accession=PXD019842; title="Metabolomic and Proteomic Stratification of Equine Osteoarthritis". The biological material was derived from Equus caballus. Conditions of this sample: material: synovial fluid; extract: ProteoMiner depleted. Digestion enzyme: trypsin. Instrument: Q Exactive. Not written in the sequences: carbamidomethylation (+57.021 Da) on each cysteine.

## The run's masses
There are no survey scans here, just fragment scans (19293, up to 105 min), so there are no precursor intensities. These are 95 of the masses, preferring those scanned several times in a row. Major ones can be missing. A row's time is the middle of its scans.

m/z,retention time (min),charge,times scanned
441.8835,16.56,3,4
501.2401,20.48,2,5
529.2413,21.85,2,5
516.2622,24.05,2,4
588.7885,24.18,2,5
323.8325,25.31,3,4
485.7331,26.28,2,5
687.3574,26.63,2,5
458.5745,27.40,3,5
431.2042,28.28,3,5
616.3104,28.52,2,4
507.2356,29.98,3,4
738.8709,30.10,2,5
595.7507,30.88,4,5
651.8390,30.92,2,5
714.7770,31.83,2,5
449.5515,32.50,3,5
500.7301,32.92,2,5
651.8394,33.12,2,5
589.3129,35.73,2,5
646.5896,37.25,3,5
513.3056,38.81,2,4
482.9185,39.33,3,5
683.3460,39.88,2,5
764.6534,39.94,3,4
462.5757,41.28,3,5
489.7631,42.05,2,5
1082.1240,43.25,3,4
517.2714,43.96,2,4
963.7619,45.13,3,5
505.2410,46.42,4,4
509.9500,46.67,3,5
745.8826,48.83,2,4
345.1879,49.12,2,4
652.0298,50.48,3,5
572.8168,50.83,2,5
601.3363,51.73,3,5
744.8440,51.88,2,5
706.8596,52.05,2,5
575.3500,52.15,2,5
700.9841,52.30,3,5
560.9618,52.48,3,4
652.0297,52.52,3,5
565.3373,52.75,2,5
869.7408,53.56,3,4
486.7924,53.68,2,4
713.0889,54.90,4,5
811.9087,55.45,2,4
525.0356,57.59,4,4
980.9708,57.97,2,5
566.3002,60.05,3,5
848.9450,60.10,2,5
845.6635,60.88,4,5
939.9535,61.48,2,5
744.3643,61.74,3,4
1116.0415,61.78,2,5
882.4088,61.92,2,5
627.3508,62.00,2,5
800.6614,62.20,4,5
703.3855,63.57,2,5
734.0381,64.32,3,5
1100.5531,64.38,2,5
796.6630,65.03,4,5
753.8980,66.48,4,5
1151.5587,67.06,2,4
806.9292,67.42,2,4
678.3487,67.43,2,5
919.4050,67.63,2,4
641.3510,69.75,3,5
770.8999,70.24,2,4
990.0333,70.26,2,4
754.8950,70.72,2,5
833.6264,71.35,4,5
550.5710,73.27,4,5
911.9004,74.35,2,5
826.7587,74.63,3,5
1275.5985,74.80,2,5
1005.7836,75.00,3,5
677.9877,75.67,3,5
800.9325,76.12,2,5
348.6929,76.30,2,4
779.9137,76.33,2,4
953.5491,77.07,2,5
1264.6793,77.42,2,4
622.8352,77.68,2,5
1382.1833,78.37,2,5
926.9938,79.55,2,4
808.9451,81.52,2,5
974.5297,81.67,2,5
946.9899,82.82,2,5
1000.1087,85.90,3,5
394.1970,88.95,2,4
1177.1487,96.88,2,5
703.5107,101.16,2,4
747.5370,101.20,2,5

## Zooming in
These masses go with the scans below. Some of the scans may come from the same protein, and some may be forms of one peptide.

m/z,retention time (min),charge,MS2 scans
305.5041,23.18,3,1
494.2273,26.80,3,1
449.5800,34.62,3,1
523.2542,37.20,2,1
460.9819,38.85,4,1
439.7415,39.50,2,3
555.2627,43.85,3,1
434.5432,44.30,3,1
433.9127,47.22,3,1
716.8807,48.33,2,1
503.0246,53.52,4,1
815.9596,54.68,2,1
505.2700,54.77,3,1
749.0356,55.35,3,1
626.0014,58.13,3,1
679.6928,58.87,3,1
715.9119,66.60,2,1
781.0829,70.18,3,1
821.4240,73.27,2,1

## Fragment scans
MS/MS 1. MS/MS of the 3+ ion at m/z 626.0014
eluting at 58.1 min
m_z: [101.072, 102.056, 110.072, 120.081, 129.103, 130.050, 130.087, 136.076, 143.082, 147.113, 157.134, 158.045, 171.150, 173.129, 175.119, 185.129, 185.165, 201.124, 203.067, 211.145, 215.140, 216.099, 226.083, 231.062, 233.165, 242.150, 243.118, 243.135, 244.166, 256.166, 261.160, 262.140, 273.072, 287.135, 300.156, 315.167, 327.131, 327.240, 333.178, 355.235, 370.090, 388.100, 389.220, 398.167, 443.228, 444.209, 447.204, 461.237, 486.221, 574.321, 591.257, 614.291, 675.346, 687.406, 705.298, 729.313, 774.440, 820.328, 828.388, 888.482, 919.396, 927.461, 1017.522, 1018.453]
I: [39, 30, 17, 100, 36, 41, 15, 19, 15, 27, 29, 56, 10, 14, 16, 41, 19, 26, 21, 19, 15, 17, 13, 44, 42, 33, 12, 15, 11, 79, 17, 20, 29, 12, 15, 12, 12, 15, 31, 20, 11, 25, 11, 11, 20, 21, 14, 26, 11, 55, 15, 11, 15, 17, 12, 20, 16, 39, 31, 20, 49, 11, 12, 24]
Putative peptide: FLQSQAAIENSILQADK, 99%
Protein: Guanylate binding protein family member 6 (GBP6, A0A3Q2LTG3)
Explained peaks: Imm-Q = 101.07, Imm-E = 102.06, Imm-F = 120.08, y1-18 = 129.10, y1-17 = 130.09, y1 = 147.11, a2 = 233.17, internal AAI = 256.17, b2 = 261.16, y2 = 262.14, internal SQA = 287.14, y3-18 = 315.17, y3 = 333.18, internal ILQ = 355.24, b3 = 389.22, y4-18 = 443.23, y4-17 = 444.21, y4 = 461.24, y5 = 574.32, b6 = 675.35, y6 = 687.41, y7 = 774.44, y8 = 888.48, y9 = 1017.52

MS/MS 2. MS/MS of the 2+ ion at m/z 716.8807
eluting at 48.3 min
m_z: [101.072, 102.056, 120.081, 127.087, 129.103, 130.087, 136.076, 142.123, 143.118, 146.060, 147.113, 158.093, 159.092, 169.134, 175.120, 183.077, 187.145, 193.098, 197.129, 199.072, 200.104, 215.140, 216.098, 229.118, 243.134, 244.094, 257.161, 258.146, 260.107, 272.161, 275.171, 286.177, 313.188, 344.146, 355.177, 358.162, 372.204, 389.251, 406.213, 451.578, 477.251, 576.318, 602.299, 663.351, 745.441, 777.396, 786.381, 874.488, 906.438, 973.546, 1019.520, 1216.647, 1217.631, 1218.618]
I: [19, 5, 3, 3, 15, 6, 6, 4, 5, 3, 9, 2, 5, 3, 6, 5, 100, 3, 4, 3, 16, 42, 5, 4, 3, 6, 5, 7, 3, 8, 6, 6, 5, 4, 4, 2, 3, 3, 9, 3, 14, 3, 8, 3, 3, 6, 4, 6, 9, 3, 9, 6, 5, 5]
Putative peptide: TLAQLENSVAMQK, 99%
Protein: Guanylate binding protein family member 6 (GBP6, A0A3Q2LTG3)
Explained peaks: Imm-Q = 101.07, Imm-E = 102.06, y1-18 = 129.10, y1-17 = 130.09, y1 = 147.11, a2 = 187.15, b2-18 = 197.13, internal AQ = 200.10, b2 = 215.14, internal EN-28 = 216.10, internal LE = 243.13, internal EN = 244.09, y2-18 = 257.16, y2-17 = 258.15, internal MQ = 260.11, y2 = 275.17, b3 = 286.18, internal LAQ = 313.19, y3 = 406.21, y4 = 477.25, y5 = 576.32, y6 = 663.35, y7 = 777.40, y8 = 906.44, y9 = 1019.52, y11 = 1218.62

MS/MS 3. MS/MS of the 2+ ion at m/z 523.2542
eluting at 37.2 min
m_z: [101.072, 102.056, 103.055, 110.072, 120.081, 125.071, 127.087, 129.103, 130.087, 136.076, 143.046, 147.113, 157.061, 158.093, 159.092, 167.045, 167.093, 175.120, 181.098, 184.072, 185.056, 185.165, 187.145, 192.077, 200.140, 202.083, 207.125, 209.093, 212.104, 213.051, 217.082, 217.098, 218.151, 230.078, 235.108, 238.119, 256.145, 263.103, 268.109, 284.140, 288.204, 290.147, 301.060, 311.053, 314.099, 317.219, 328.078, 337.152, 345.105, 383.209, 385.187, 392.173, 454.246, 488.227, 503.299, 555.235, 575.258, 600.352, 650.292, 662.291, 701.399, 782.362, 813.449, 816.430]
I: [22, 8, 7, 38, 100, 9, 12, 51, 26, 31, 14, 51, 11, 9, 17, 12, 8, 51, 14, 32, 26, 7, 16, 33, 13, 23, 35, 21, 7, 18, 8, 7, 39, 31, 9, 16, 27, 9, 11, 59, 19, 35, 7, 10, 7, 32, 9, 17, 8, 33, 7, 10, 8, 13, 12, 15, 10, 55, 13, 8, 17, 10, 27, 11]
Putative peptide: NDDTPWVAK, 99%
Protein: Guanylate binding protein family member 6 (GBP6, A0A3Q2LTG3)
Explained peaks: y1-18 = 129.10, y1-17 = 130.09, y1 = 147.11, Imm-W = 159.09, y2-18 = 200.14, a2 = 202.08, b2-17 = 213.05, y2 = 218.15, b2 = 230.08, y3 = 317.22, b3-17 = 328.08, b3 = 345.11, internal PWV = 383.21, internal TPW = 385.19, internal PWVA = 454.25, y4 = 503.30, y5 = 600.35, y6 = 701.40, y7 = 816.43

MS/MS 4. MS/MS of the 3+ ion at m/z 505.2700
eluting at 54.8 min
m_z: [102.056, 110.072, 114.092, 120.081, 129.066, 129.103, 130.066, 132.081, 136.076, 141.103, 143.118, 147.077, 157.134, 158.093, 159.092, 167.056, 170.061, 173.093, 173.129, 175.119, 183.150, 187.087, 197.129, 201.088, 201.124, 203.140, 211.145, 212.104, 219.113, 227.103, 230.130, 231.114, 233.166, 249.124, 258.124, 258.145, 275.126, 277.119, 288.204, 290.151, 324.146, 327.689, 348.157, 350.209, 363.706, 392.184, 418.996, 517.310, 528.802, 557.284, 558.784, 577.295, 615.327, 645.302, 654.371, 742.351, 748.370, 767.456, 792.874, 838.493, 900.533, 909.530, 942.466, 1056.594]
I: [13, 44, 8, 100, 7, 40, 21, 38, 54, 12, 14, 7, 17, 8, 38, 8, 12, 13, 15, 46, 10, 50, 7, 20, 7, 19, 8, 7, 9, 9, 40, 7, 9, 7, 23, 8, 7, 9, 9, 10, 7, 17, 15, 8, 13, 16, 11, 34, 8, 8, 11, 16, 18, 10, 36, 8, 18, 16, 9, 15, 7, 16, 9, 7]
Putative peptide: AWAEFAALHGTALR, 99%
Protein: Tubulin tyrosine ligase like 12 (TTLL12, F6WRP1)
Explained peaks: Imm-E = 102.06, Imm-H = 110.07, Imm-F = 120.08, y1-17 = 158.09, Imm-W = 159.09, internal TA = 173.09, y1 = 175.12, internal AE = 201.09, internal FA = 219.11, a2 = 230.13, internal EF-28 = 249.12, b2 = 258.12, internal EF = 277.12, y2 = 288.20, internal FAA = 290.15, y6^2+ = 327.69, internal AEF = 348.16, y5 = 517.31, y10^2+ = 528.80, y6 = 654.37, y7 = 767.46, y8 = 838.49, y9 = 909.53, y10 = 1056.59

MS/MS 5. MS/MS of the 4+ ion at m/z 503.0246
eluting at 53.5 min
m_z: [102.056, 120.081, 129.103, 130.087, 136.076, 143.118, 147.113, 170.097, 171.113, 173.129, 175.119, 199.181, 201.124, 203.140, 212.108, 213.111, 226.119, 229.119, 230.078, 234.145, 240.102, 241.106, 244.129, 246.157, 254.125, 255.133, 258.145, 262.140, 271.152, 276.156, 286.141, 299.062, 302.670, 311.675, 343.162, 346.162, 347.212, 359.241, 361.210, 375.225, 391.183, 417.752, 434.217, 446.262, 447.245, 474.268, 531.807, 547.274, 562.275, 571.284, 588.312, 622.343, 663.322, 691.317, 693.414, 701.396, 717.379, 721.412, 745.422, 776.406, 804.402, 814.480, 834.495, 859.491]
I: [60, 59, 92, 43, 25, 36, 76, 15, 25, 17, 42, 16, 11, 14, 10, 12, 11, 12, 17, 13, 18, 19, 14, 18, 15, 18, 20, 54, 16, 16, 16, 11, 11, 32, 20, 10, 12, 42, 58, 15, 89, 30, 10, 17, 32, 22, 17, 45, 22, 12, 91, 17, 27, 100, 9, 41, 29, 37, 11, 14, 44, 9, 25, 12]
Putative peptide: RNHTLVLLDTEGLGDVEK, 99%
Protein: Guanylate binding protein family member 6 (GBP6, A0A3Q2LTG3)
Explained peaks: Imm-E = 102.06, y1-18 = 129.10, y1-17 = 130.09, y1 = 147.11, b2-17 = 254.13, b4^2+ = 255.13, y2-18 = 258.15, b2 = 271.15, y2 = 276.16, internal LGD = 286.14, b5-18^2+ = 302.67, b5^2+ = 311.68, internal GLGD = 343.16, b6^2+ = 361.21, y3 = 375.23, b3-17 = 391.18, b7^2+ = 417.75, b9^2+ = 531.81, y5 = 547.27, b5 = 622.34, a6 = 693.41, y7 = 717.38, b6 = 721.41, b7 = 834.50

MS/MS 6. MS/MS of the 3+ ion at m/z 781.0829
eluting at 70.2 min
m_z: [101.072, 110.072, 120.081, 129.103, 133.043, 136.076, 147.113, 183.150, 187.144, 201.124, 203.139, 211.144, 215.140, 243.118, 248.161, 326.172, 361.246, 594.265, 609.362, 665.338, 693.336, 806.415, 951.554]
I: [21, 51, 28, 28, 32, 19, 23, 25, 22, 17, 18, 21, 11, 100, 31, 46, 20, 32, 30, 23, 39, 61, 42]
Putative peptide: VGADNHVLPLDCVTLQTFLTK, 90%
Protein: Glycogen debranching enzyme (AGL, A8BQB4)
Explained peaks: Imm-Q = 101.07, Imm-H = 110.07, Imm-F = 120.08, a2 = 129.10, Imm-C(cam) = 133.04, y1 = 147.11, internal LP-28 = 183.15, internal TL-28 = 187.14, internal VT = 201.12, internal LP = 211.14, internal TL = 215.14, y2 = 248.16, internal PLD = 326.17, y3 = 361.25, b6 = 594.27, y5 = 609.36, a7 = 665.34, b7 = 693.34, b8 = 806.42, y8 = 951.55

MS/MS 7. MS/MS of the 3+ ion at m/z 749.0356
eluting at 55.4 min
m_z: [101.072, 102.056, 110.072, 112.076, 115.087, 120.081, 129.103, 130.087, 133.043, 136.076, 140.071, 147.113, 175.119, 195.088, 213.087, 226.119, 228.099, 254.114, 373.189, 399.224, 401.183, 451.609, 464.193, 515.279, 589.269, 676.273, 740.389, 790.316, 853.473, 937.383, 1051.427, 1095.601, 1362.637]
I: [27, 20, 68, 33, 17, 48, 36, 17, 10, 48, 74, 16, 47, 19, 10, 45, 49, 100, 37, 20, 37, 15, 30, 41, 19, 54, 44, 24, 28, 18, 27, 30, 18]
Putative peptide: RVMQPQILEVNFNPDCER, 99%
Protein: Tubulin tyrosine ligase like 12 (TTLL12, F6WRP1)
Explained peaks: Imm-Q = 101.07, Imm-E = 102.06, Imm-F = 120.08, Imm-C(cam) = 133.04, y1 = 175.12, y3 = 464.19, b4 = 515.28, y5 = 676.27, b6 = 740.39, y6 = 790.32, b7 = 853.47, y7 = 937.38, y8 = 1051.43, b9 = 1095.60

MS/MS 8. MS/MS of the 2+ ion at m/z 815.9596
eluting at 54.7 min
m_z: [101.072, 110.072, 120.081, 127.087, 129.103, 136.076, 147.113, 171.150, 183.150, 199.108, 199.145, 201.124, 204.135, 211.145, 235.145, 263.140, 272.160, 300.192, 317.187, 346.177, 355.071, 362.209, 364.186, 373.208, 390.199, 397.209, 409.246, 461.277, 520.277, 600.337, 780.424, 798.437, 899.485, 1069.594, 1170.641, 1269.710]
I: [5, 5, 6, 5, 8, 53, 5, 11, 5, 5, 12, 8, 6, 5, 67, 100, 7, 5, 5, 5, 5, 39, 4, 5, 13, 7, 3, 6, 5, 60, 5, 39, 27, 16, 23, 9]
Putative peptide: YVVVTGITPTPLGEGK, 99%
Protein: C-1-tetrahydrofolate synthase, cytoplasmic (MTHFD1, A0A9L0SVF2)
Explained peaks: y1-18 = 129.10, Imm-Y = 136.08, y1 = 147.11, internal VV-28 = 171.15, internal PL-28 = 183.15, internal TP = 199.11, internal VV = 199.15, internal VT = 201.12, y2 = 204.14, internal PL = 211.15, a2 = 235.15, b2 = 263.14, internal TGI = 272.16, internal VVT = 300.19, b3 = 362.21, internal TGIT = 373.21, y4 = 390.20, internal TPTP = 397.21, internal PTPL = 409.25, b4 = 461.28, y6 = 600.34, y8-18 = 780.42, y8 = 798.44, y9 = 899.49, y11 = 1069.59, y12 = 1170.64, y13 = 1269.71

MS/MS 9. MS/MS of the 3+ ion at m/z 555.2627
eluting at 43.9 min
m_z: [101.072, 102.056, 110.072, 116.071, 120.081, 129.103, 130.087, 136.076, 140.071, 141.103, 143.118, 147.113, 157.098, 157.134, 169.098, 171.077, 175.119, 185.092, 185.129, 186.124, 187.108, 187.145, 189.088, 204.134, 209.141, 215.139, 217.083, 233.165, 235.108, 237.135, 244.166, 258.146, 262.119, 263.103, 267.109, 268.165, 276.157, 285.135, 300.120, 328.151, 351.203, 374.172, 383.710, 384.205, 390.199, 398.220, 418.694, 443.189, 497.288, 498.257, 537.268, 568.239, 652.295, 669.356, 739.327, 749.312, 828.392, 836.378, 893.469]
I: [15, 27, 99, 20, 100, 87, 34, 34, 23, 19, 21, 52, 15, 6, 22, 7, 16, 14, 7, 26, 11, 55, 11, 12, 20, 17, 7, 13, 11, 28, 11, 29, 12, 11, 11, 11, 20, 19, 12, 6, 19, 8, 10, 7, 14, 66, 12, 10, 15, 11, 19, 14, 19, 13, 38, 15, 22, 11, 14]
Putative peptide: LFHVSEDPSDFNEK, 99%
Protein: Glycogen debranching enzyme (AGL, A8BQB4)
Explained peaks: Imm-E = 102.06, Imm-H = 110.07, Imm-F = 120.08, y1-18 = 129.10, y1-17 = 130.09, y1 = 147.11, internal PS-28 = 157.10, internal VS-18 = 169.10, internal PS = 185.09, internal VS = 187.11, internal SE-28 = 189.09, internal HV-28 = 209.14, internal SE = 217.08, a2 = 233.17, internal DF-28 = 235.11, internal HV = 237.14, y2-18 = 258.15, internal FN = 262.12, internal DF = 263.10, y2 = 276.16, internal FH = 285.14, internal DPS = 300.12, internal FHV = 384.21, y3 = 390.20, b3 = 398.22, y7^2+ = 418.69, b4 = 497.29, y4 = 537.27, y5 = 652.30, y6 = 739.33, b7 = 828.39, y7 = 836.38

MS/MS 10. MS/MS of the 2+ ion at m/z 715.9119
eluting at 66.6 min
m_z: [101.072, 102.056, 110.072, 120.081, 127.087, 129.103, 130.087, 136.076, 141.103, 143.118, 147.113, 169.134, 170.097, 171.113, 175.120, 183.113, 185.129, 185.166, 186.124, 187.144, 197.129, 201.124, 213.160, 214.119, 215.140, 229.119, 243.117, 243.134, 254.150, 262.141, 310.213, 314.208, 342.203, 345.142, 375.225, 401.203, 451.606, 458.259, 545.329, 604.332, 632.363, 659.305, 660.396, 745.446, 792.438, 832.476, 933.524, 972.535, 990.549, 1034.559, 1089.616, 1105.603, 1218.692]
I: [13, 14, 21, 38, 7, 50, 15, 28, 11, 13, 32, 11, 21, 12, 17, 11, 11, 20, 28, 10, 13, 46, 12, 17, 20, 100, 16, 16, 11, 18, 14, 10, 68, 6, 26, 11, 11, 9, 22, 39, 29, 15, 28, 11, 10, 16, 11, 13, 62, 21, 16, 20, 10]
Putative peptide: IDLVGTSISGILDK, 99%
Protein: SH3 domain-containing kinase-binding protein 1 (SH3KBP1, A0A3Q2HH35)
Explained peaks: y1-18 = 129.10, y1-17 = 130.09, internal GI-28 = 143.12, y1 = 147.11, internal GI = 171.11, internal LV-28 = 185.17, a2 = 201.12, internal LV = 213.16, b2 = 229.12, y2 = 262.14, a3 = 314.21, b3 = 342.20, y3 = 375.23, y9-18^2+ = 458.26, y5 = 545.33, y6 = 632.36, y7 = 745.45, y8 = 832.48, y9 = 933.52, y10-18 = 972.54, y10 = 990.55, y11 = 1089.62

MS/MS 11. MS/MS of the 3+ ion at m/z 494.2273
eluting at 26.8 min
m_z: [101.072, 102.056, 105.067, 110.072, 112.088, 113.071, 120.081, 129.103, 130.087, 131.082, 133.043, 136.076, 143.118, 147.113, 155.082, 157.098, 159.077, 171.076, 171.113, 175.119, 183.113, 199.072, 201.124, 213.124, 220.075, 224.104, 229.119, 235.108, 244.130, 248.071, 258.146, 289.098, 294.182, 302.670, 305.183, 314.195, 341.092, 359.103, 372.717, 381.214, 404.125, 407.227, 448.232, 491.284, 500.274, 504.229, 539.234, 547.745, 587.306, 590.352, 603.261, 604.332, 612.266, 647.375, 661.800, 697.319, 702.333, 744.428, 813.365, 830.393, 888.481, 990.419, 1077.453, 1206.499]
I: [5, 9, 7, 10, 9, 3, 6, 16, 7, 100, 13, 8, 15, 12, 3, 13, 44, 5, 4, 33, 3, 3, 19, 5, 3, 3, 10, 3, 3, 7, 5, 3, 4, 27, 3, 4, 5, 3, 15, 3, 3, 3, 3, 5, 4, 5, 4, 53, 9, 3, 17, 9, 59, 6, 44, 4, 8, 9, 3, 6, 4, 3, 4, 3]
Putative peptide: SAVESCQDSWRR, 99%
Protein: 6-phosphogluconate dehydrogenase, decarboxylating (PGD, A0A9L0TPP8)
Explained peaks: Imm-Q = 101.07, Imm-E = 102.06, Imm-R-17 = 112.09, a2 = 131.08, Imm-C(cam) = 133.04, internal AV-28 = 143.12, b2 = 159.08, internal AV = 171.11, y1 = 175.12, internal VE-28 = 201.12, internal SC-28 = 220.08, internal VE = 229.12, internal SC = 248.07, b3 = 258.15, internal CQ = 289.10, y4^2+ = 302.67, y2-17 = 314.20, internal CQD = 404.13, y3-17 = 500.27, y7^2+ = 504.23, y8-17^2+ = 539.23, y8^2+ = 547.75, y4-17 = 587.31, y9-18^2+ = 603.26, y4 = 604.33, y9^2+ = 612.27, y10^2+ = 661.80, y11^2+ = 697.32, y5-17 = 702.33, y6-17 = 830.39, y7-17 = 990.42, y8-17 = 1077.45, y9-17 = 1206.50

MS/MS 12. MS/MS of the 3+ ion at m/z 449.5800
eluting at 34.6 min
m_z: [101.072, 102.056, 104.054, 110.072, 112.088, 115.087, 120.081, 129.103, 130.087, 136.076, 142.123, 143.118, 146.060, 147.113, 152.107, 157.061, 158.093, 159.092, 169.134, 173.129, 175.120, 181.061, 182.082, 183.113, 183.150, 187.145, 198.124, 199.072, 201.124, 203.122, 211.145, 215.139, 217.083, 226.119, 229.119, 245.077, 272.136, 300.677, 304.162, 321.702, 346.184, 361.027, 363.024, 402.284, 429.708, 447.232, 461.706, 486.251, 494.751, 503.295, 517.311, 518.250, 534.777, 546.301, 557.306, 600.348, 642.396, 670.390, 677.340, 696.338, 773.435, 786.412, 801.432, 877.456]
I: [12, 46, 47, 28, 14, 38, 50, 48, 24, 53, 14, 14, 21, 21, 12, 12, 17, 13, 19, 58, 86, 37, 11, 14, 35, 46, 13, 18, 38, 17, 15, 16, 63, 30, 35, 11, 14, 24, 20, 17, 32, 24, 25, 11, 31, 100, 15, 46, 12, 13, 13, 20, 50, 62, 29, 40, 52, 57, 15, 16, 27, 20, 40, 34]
Putative peptide: TLREGIMVTGNR, 99%
Protein: Guanylate binding protein family member 6 (GBP6, A0A3Q2LTG3)
Explained peaks: Imm-E = 102.06, Imm-M = 104.05, Imm-R-17 = 112.09, y1-17 = 158.09, y1 = 175.12, a2 = 187.15, b2 = 215.14, y2-17 = 272.14, y3 = 346.18, y4 = 447.23, y5 = 546.30, b5 = 557.31, a6 = 642.40, b6 = 670.39, y6 = 677.34, a7 = 773.44, b7 = 801.43

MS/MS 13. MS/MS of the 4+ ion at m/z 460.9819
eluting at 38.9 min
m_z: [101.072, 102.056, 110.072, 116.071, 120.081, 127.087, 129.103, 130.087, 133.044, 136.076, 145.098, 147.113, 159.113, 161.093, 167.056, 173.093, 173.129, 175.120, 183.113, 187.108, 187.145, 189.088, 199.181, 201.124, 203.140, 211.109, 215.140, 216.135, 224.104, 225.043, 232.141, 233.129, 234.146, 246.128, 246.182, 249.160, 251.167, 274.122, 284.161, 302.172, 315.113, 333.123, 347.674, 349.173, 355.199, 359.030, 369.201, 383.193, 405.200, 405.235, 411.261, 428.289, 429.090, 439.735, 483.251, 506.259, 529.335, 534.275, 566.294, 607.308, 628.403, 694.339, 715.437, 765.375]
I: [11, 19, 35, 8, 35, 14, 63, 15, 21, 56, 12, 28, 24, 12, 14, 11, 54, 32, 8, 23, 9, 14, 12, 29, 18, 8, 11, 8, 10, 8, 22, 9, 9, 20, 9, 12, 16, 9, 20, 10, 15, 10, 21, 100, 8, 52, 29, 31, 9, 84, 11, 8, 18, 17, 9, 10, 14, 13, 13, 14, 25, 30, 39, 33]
Putative peptide: ATCIETVTSLASTHHGR, 99%
Protein: 26S proteasome non-ATPase regulatory subunit 5 (PSMD5, F7BBH3)
Explained peaks: Imm-E = 102.06, Imm-H = 110.07, Imm-C(cam) = 133.04, a2 = 145.10, b2 = 173.09, y1 = 175.12, y2 = 232.14, internal TVT-18 = 284.16, internal TVT = 302.17, b3-18 = 315.11, b3 = 333.12, y6^2+ = 347.67, y3 = 369.20, y7^2+ = 383.19, y8^2+ = 439.74, y9^2+ = 483.25, y4 = 506.26, y5 = 607.31, y6 = 694.34, y7 = 765.38

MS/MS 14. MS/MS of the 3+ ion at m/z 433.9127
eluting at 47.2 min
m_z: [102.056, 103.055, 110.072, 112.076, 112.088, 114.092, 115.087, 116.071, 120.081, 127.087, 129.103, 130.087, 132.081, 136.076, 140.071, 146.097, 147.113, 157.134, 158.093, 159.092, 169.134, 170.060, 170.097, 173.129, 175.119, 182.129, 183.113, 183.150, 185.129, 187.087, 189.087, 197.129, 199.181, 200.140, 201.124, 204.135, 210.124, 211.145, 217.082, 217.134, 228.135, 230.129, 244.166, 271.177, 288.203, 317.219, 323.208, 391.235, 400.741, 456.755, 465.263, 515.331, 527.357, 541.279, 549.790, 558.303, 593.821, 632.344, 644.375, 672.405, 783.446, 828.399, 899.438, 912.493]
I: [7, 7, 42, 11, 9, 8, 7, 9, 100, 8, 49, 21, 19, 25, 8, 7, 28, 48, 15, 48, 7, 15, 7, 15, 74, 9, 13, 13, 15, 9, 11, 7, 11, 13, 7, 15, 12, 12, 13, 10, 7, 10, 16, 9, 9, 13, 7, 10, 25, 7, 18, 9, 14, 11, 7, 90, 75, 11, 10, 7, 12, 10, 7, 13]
Putative peptide: LAWERENLLR, 99%
Protein: Guanylate binding protein family member 6 (GBP6, A0A3Q2LTG3)
Explained peaks: Imm-E = 102.06, Imm-R-17 = 112.09, a2 = 157.13, y1-17 = 158.09, Imm-W = 159.09, y1 = 175.12, b2 = 185.13, internal NL-28 = 200.14, internal NL = 228.14, y2-17 = 271.18, y2 = 288.20, y6^2+ = 400.74, y7^2+ = 465.26, y4 = 515.33, y8-17^2+ = 549.79, y8^2+ = 558.30, y9^2+ = 593.82, y5 = 644.38, y6-17 = 783.45, b7 = 899.44, y7-17 = 912.49

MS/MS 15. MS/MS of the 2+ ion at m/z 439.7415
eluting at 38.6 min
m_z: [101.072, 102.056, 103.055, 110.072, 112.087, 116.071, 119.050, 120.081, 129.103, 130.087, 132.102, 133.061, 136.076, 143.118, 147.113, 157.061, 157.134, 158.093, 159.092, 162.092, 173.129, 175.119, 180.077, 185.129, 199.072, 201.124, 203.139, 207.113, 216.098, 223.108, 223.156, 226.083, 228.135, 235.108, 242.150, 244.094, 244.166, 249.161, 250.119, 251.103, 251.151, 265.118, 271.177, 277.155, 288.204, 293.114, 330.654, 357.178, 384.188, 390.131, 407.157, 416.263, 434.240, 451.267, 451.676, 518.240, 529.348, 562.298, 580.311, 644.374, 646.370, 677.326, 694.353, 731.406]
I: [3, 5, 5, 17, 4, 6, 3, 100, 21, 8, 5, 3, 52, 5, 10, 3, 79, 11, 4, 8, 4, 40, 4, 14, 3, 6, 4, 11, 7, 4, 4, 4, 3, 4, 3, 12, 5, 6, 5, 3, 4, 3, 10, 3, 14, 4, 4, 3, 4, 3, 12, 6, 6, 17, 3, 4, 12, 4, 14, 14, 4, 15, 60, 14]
Putative peptide: FSDIQIR, 95%
Protein: C-1-tetrahydrofolate synthase, cytoplasmic (MTHFD1, A0A9L0SVF2)
Explained peaks: Imm-Q = 101.07, Imm-R-17 = 112.09, Imm-F = 120.08, y1-17 = 158.09, y1 = 175.12, a2 = 207.11, b2 = 235.11, y2-17 = 271.18, y2 = 288.20, internal DIQ = 357.18, y3 = 416.26, y4 = 529.35, y5 = 644.37, y6 = 731.41

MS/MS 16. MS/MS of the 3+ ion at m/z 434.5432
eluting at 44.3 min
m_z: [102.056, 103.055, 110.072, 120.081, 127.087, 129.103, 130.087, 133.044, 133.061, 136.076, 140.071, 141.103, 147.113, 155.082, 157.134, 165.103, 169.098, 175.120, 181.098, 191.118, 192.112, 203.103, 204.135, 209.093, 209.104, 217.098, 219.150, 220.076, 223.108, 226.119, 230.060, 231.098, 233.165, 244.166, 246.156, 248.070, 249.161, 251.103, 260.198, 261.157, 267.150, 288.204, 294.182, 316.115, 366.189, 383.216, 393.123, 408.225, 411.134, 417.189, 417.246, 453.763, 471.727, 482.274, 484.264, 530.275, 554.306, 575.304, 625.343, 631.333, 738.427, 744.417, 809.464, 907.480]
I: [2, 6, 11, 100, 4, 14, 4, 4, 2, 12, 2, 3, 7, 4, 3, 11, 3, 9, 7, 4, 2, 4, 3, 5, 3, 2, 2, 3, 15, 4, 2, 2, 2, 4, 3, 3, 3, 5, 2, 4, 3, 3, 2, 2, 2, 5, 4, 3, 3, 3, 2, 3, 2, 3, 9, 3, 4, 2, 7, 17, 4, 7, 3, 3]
Putative peptide: FCSYIFTHAR, 99%
Protein: Guanylate binding protein family member 6 (GBP6, A0A3Q2LTG3)
Explained peaks: Imm-H = 110.07, Imm-F = 120.08, Imm-C(cam) = 133.04, Imm-Y = 136.08, y1 = 175.12, y3^2+ = 192.11, internal HA = 209.10, internal CS-28 = 220.08, internal SY-28 = 223.11, internal CS-18 = 230.06, y2 = 246.16, internal CS = 248.07, internal SY = 251.10, y3-17 = 366.19, y3 = 383.22, internal CSY-18 = 393.12, internal CSY = 411.13, y4 = 484.26, y5 = 631.33, y6 = 744.42, y7 = 907.48

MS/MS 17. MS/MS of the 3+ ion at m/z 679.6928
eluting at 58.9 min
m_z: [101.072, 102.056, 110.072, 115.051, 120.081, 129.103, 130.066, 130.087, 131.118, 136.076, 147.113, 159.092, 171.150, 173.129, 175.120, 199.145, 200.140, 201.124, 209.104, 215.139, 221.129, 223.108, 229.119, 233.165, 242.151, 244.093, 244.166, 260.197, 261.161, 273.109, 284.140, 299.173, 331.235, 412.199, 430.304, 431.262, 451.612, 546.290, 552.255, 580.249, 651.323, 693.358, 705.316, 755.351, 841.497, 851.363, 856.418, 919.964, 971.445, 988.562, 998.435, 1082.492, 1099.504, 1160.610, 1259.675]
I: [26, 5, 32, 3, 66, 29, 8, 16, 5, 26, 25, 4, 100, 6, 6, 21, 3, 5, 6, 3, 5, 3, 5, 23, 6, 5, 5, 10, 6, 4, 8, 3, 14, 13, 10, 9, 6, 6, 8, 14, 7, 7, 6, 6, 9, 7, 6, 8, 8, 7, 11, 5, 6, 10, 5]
Putative peptide: VVGGQEAHVGDFPWQVAIK, 99%
Protein: Complement factor I (CFI, A0A9L0RE17)
Explained peaks: Imm-Q = 101.07, Imm-E = 102.06, Imm-H = 110.07, internal GG = 115.05, Imm-F = 120.08, y1-18 = 129.10, y1-17 = 130.09, y1 = 147.11, Imm-W = 159.09, a2 = 171.15, b2 = 199.15, internal AH = 209.10, y2 = 260.20, internal PW = 284.14, internal QVA = 299.17, y3 = 331.24, internal PWQ = 412.20, y4 = 430.30, y7 = 841.50, y17^2+ = 919.96, y8 = 988.56, y10 = 1160.61, y11 = 1259.68

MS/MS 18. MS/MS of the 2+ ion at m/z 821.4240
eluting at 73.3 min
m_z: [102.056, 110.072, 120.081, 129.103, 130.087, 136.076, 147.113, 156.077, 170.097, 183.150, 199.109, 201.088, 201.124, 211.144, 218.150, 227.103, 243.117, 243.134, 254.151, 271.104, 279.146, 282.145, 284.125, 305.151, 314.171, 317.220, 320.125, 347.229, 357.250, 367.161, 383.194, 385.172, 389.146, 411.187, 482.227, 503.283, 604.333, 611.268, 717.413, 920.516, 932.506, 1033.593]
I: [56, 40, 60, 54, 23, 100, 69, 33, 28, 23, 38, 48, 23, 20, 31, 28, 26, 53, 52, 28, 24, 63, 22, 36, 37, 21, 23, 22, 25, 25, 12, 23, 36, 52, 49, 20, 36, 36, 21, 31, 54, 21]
Putative peptide: (-17.03)-QGLEAEVSQLTGEVAK, 99%
Protein: Protein diaphanous homolog 1 (DIAPH1, F6Y6I7)
Explained peaks: Imm-E = 102.06, y1-18 = 129.10, y1-17 = 130.09, y1 = 147.11, y2-17 = 201.12, y2 = 218.15, a3 = 254.15, b3 = 282.15, internal LEA = 314.17, y3 = 317.22, a4 = 383.19, b4 = 411.19, b5 = 482.23, y5 = 503.28, y6 = 604.33, b6 = 611.27, y7 = 717.41, y9 = 932.51

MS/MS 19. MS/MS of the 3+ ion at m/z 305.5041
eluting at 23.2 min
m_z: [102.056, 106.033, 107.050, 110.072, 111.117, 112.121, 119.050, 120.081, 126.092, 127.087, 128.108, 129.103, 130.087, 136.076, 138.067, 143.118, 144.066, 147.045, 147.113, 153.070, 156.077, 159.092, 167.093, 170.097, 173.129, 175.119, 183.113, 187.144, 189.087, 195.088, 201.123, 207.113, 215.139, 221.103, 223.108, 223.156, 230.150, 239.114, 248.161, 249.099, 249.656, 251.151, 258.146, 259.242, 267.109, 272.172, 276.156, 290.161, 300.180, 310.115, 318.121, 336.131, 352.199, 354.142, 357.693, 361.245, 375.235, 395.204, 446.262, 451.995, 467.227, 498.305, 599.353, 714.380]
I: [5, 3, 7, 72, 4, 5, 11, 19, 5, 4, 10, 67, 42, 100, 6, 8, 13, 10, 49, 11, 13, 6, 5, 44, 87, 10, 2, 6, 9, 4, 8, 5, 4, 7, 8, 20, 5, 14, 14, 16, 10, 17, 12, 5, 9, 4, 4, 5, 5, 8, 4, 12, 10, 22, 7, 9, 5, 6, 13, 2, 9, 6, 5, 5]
Putative peptide: SLDTHITK, 99%
Protein: Tubulin tyrosine ligase like 12 (TTLL12, F6WRP1)
Explained peaks: Imm-H = 110.07, y1-18 = 129.10, y1-17 = 130.09, y1 = 147.11, a2 = 173.13, b2-18 = 183.11, b2 = 201.12, y2-18 = 230.15, y2 = 248.16, y4^2+ = 249.66, y5^2+ = 300.18, internal DTH-18 = 336.13, internal THI = 352.20, internal DTH = 354.14, y6^2+ = 357.69, y3 = 361.25, internal LDTH = 467.23, y4 = 498.31, y5 = 599.35, y6 = 714.38

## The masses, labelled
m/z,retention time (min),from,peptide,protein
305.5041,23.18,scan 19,SLDTHITK,TTLL12
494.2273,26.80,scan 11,SAVESCQDSWRR,PGD
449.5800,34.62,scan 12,TLREGIMVTGNR,GBP6
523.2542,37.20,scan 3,NDDTPWVAK,GBP6
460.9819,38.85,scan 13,ATCIETVTSLASTHHGR,PSMD5
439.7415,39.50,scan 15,FSDIQIR,MTHFD1
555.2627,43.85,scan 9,LFHVSEDPSDFNEK,AGL
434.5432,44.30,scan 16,FCSYIFTHAR,GBP6
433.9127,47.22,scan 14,LAWERENLLR,GBP6
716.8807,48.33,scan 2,TLAQLENSVAMQK,GBP6
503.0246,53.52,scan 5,RNHTLVLLDTEGLGDVEK,GBP6
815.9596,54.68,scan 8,YVVVTGITPTPLGEGK,MTHFD1
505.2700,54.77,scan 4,AWAEFAALHGTALR,TTLL12
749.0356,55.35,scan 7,RVMQPQILEVNFNPDCER,TTLL12
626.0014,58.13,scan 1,FLQSQAAIENSILQADK,GBP6
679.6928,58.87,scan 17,VVGGQEAHVGDFPWQVAIK,CFI
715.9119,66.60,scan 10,IDLVGTSISGILDK,SH3KBP1
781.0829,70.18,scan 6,VGADNHVLPLDCVTLQTFLTK,AGL
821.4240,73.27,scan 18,(-17.03)-QGLEAEVSQLTGEVAK,DIAPH1

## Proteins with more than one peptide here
- Scans 1, 2, 3, 5, 12, 14 and 16: 7 peptides of Guanylate binding protein family member 6 (GBP6, A0A3Q2LTG3). These scans cover residues 89-106, 268-277, 280-291, 317-329, 463-479, 534-543 and 587-595 of its 629 residues.
- Scans 4, 7 and 19: 3 peptides of Tubulin tyrosine ligase like 12 (TTLL12, F6WRP1). These scans cover residues 39-52, 440-447 and 611-628 of its 658 residues.
- Scans 6 and 9: 2 peptides of Glycogen debranching enzyme (AGL, A8BQB4). These scans cover residues 115-135 and 1339-1352 of its 1533 residues.
- Scans 8 and 15: 2 peptides of C-1-tetrahydrofolate synthase, cytoplasmic (MTHFD1, A0A9L0SVF2). These scans cover residues 371-386 and 489-495 of its 941 residues.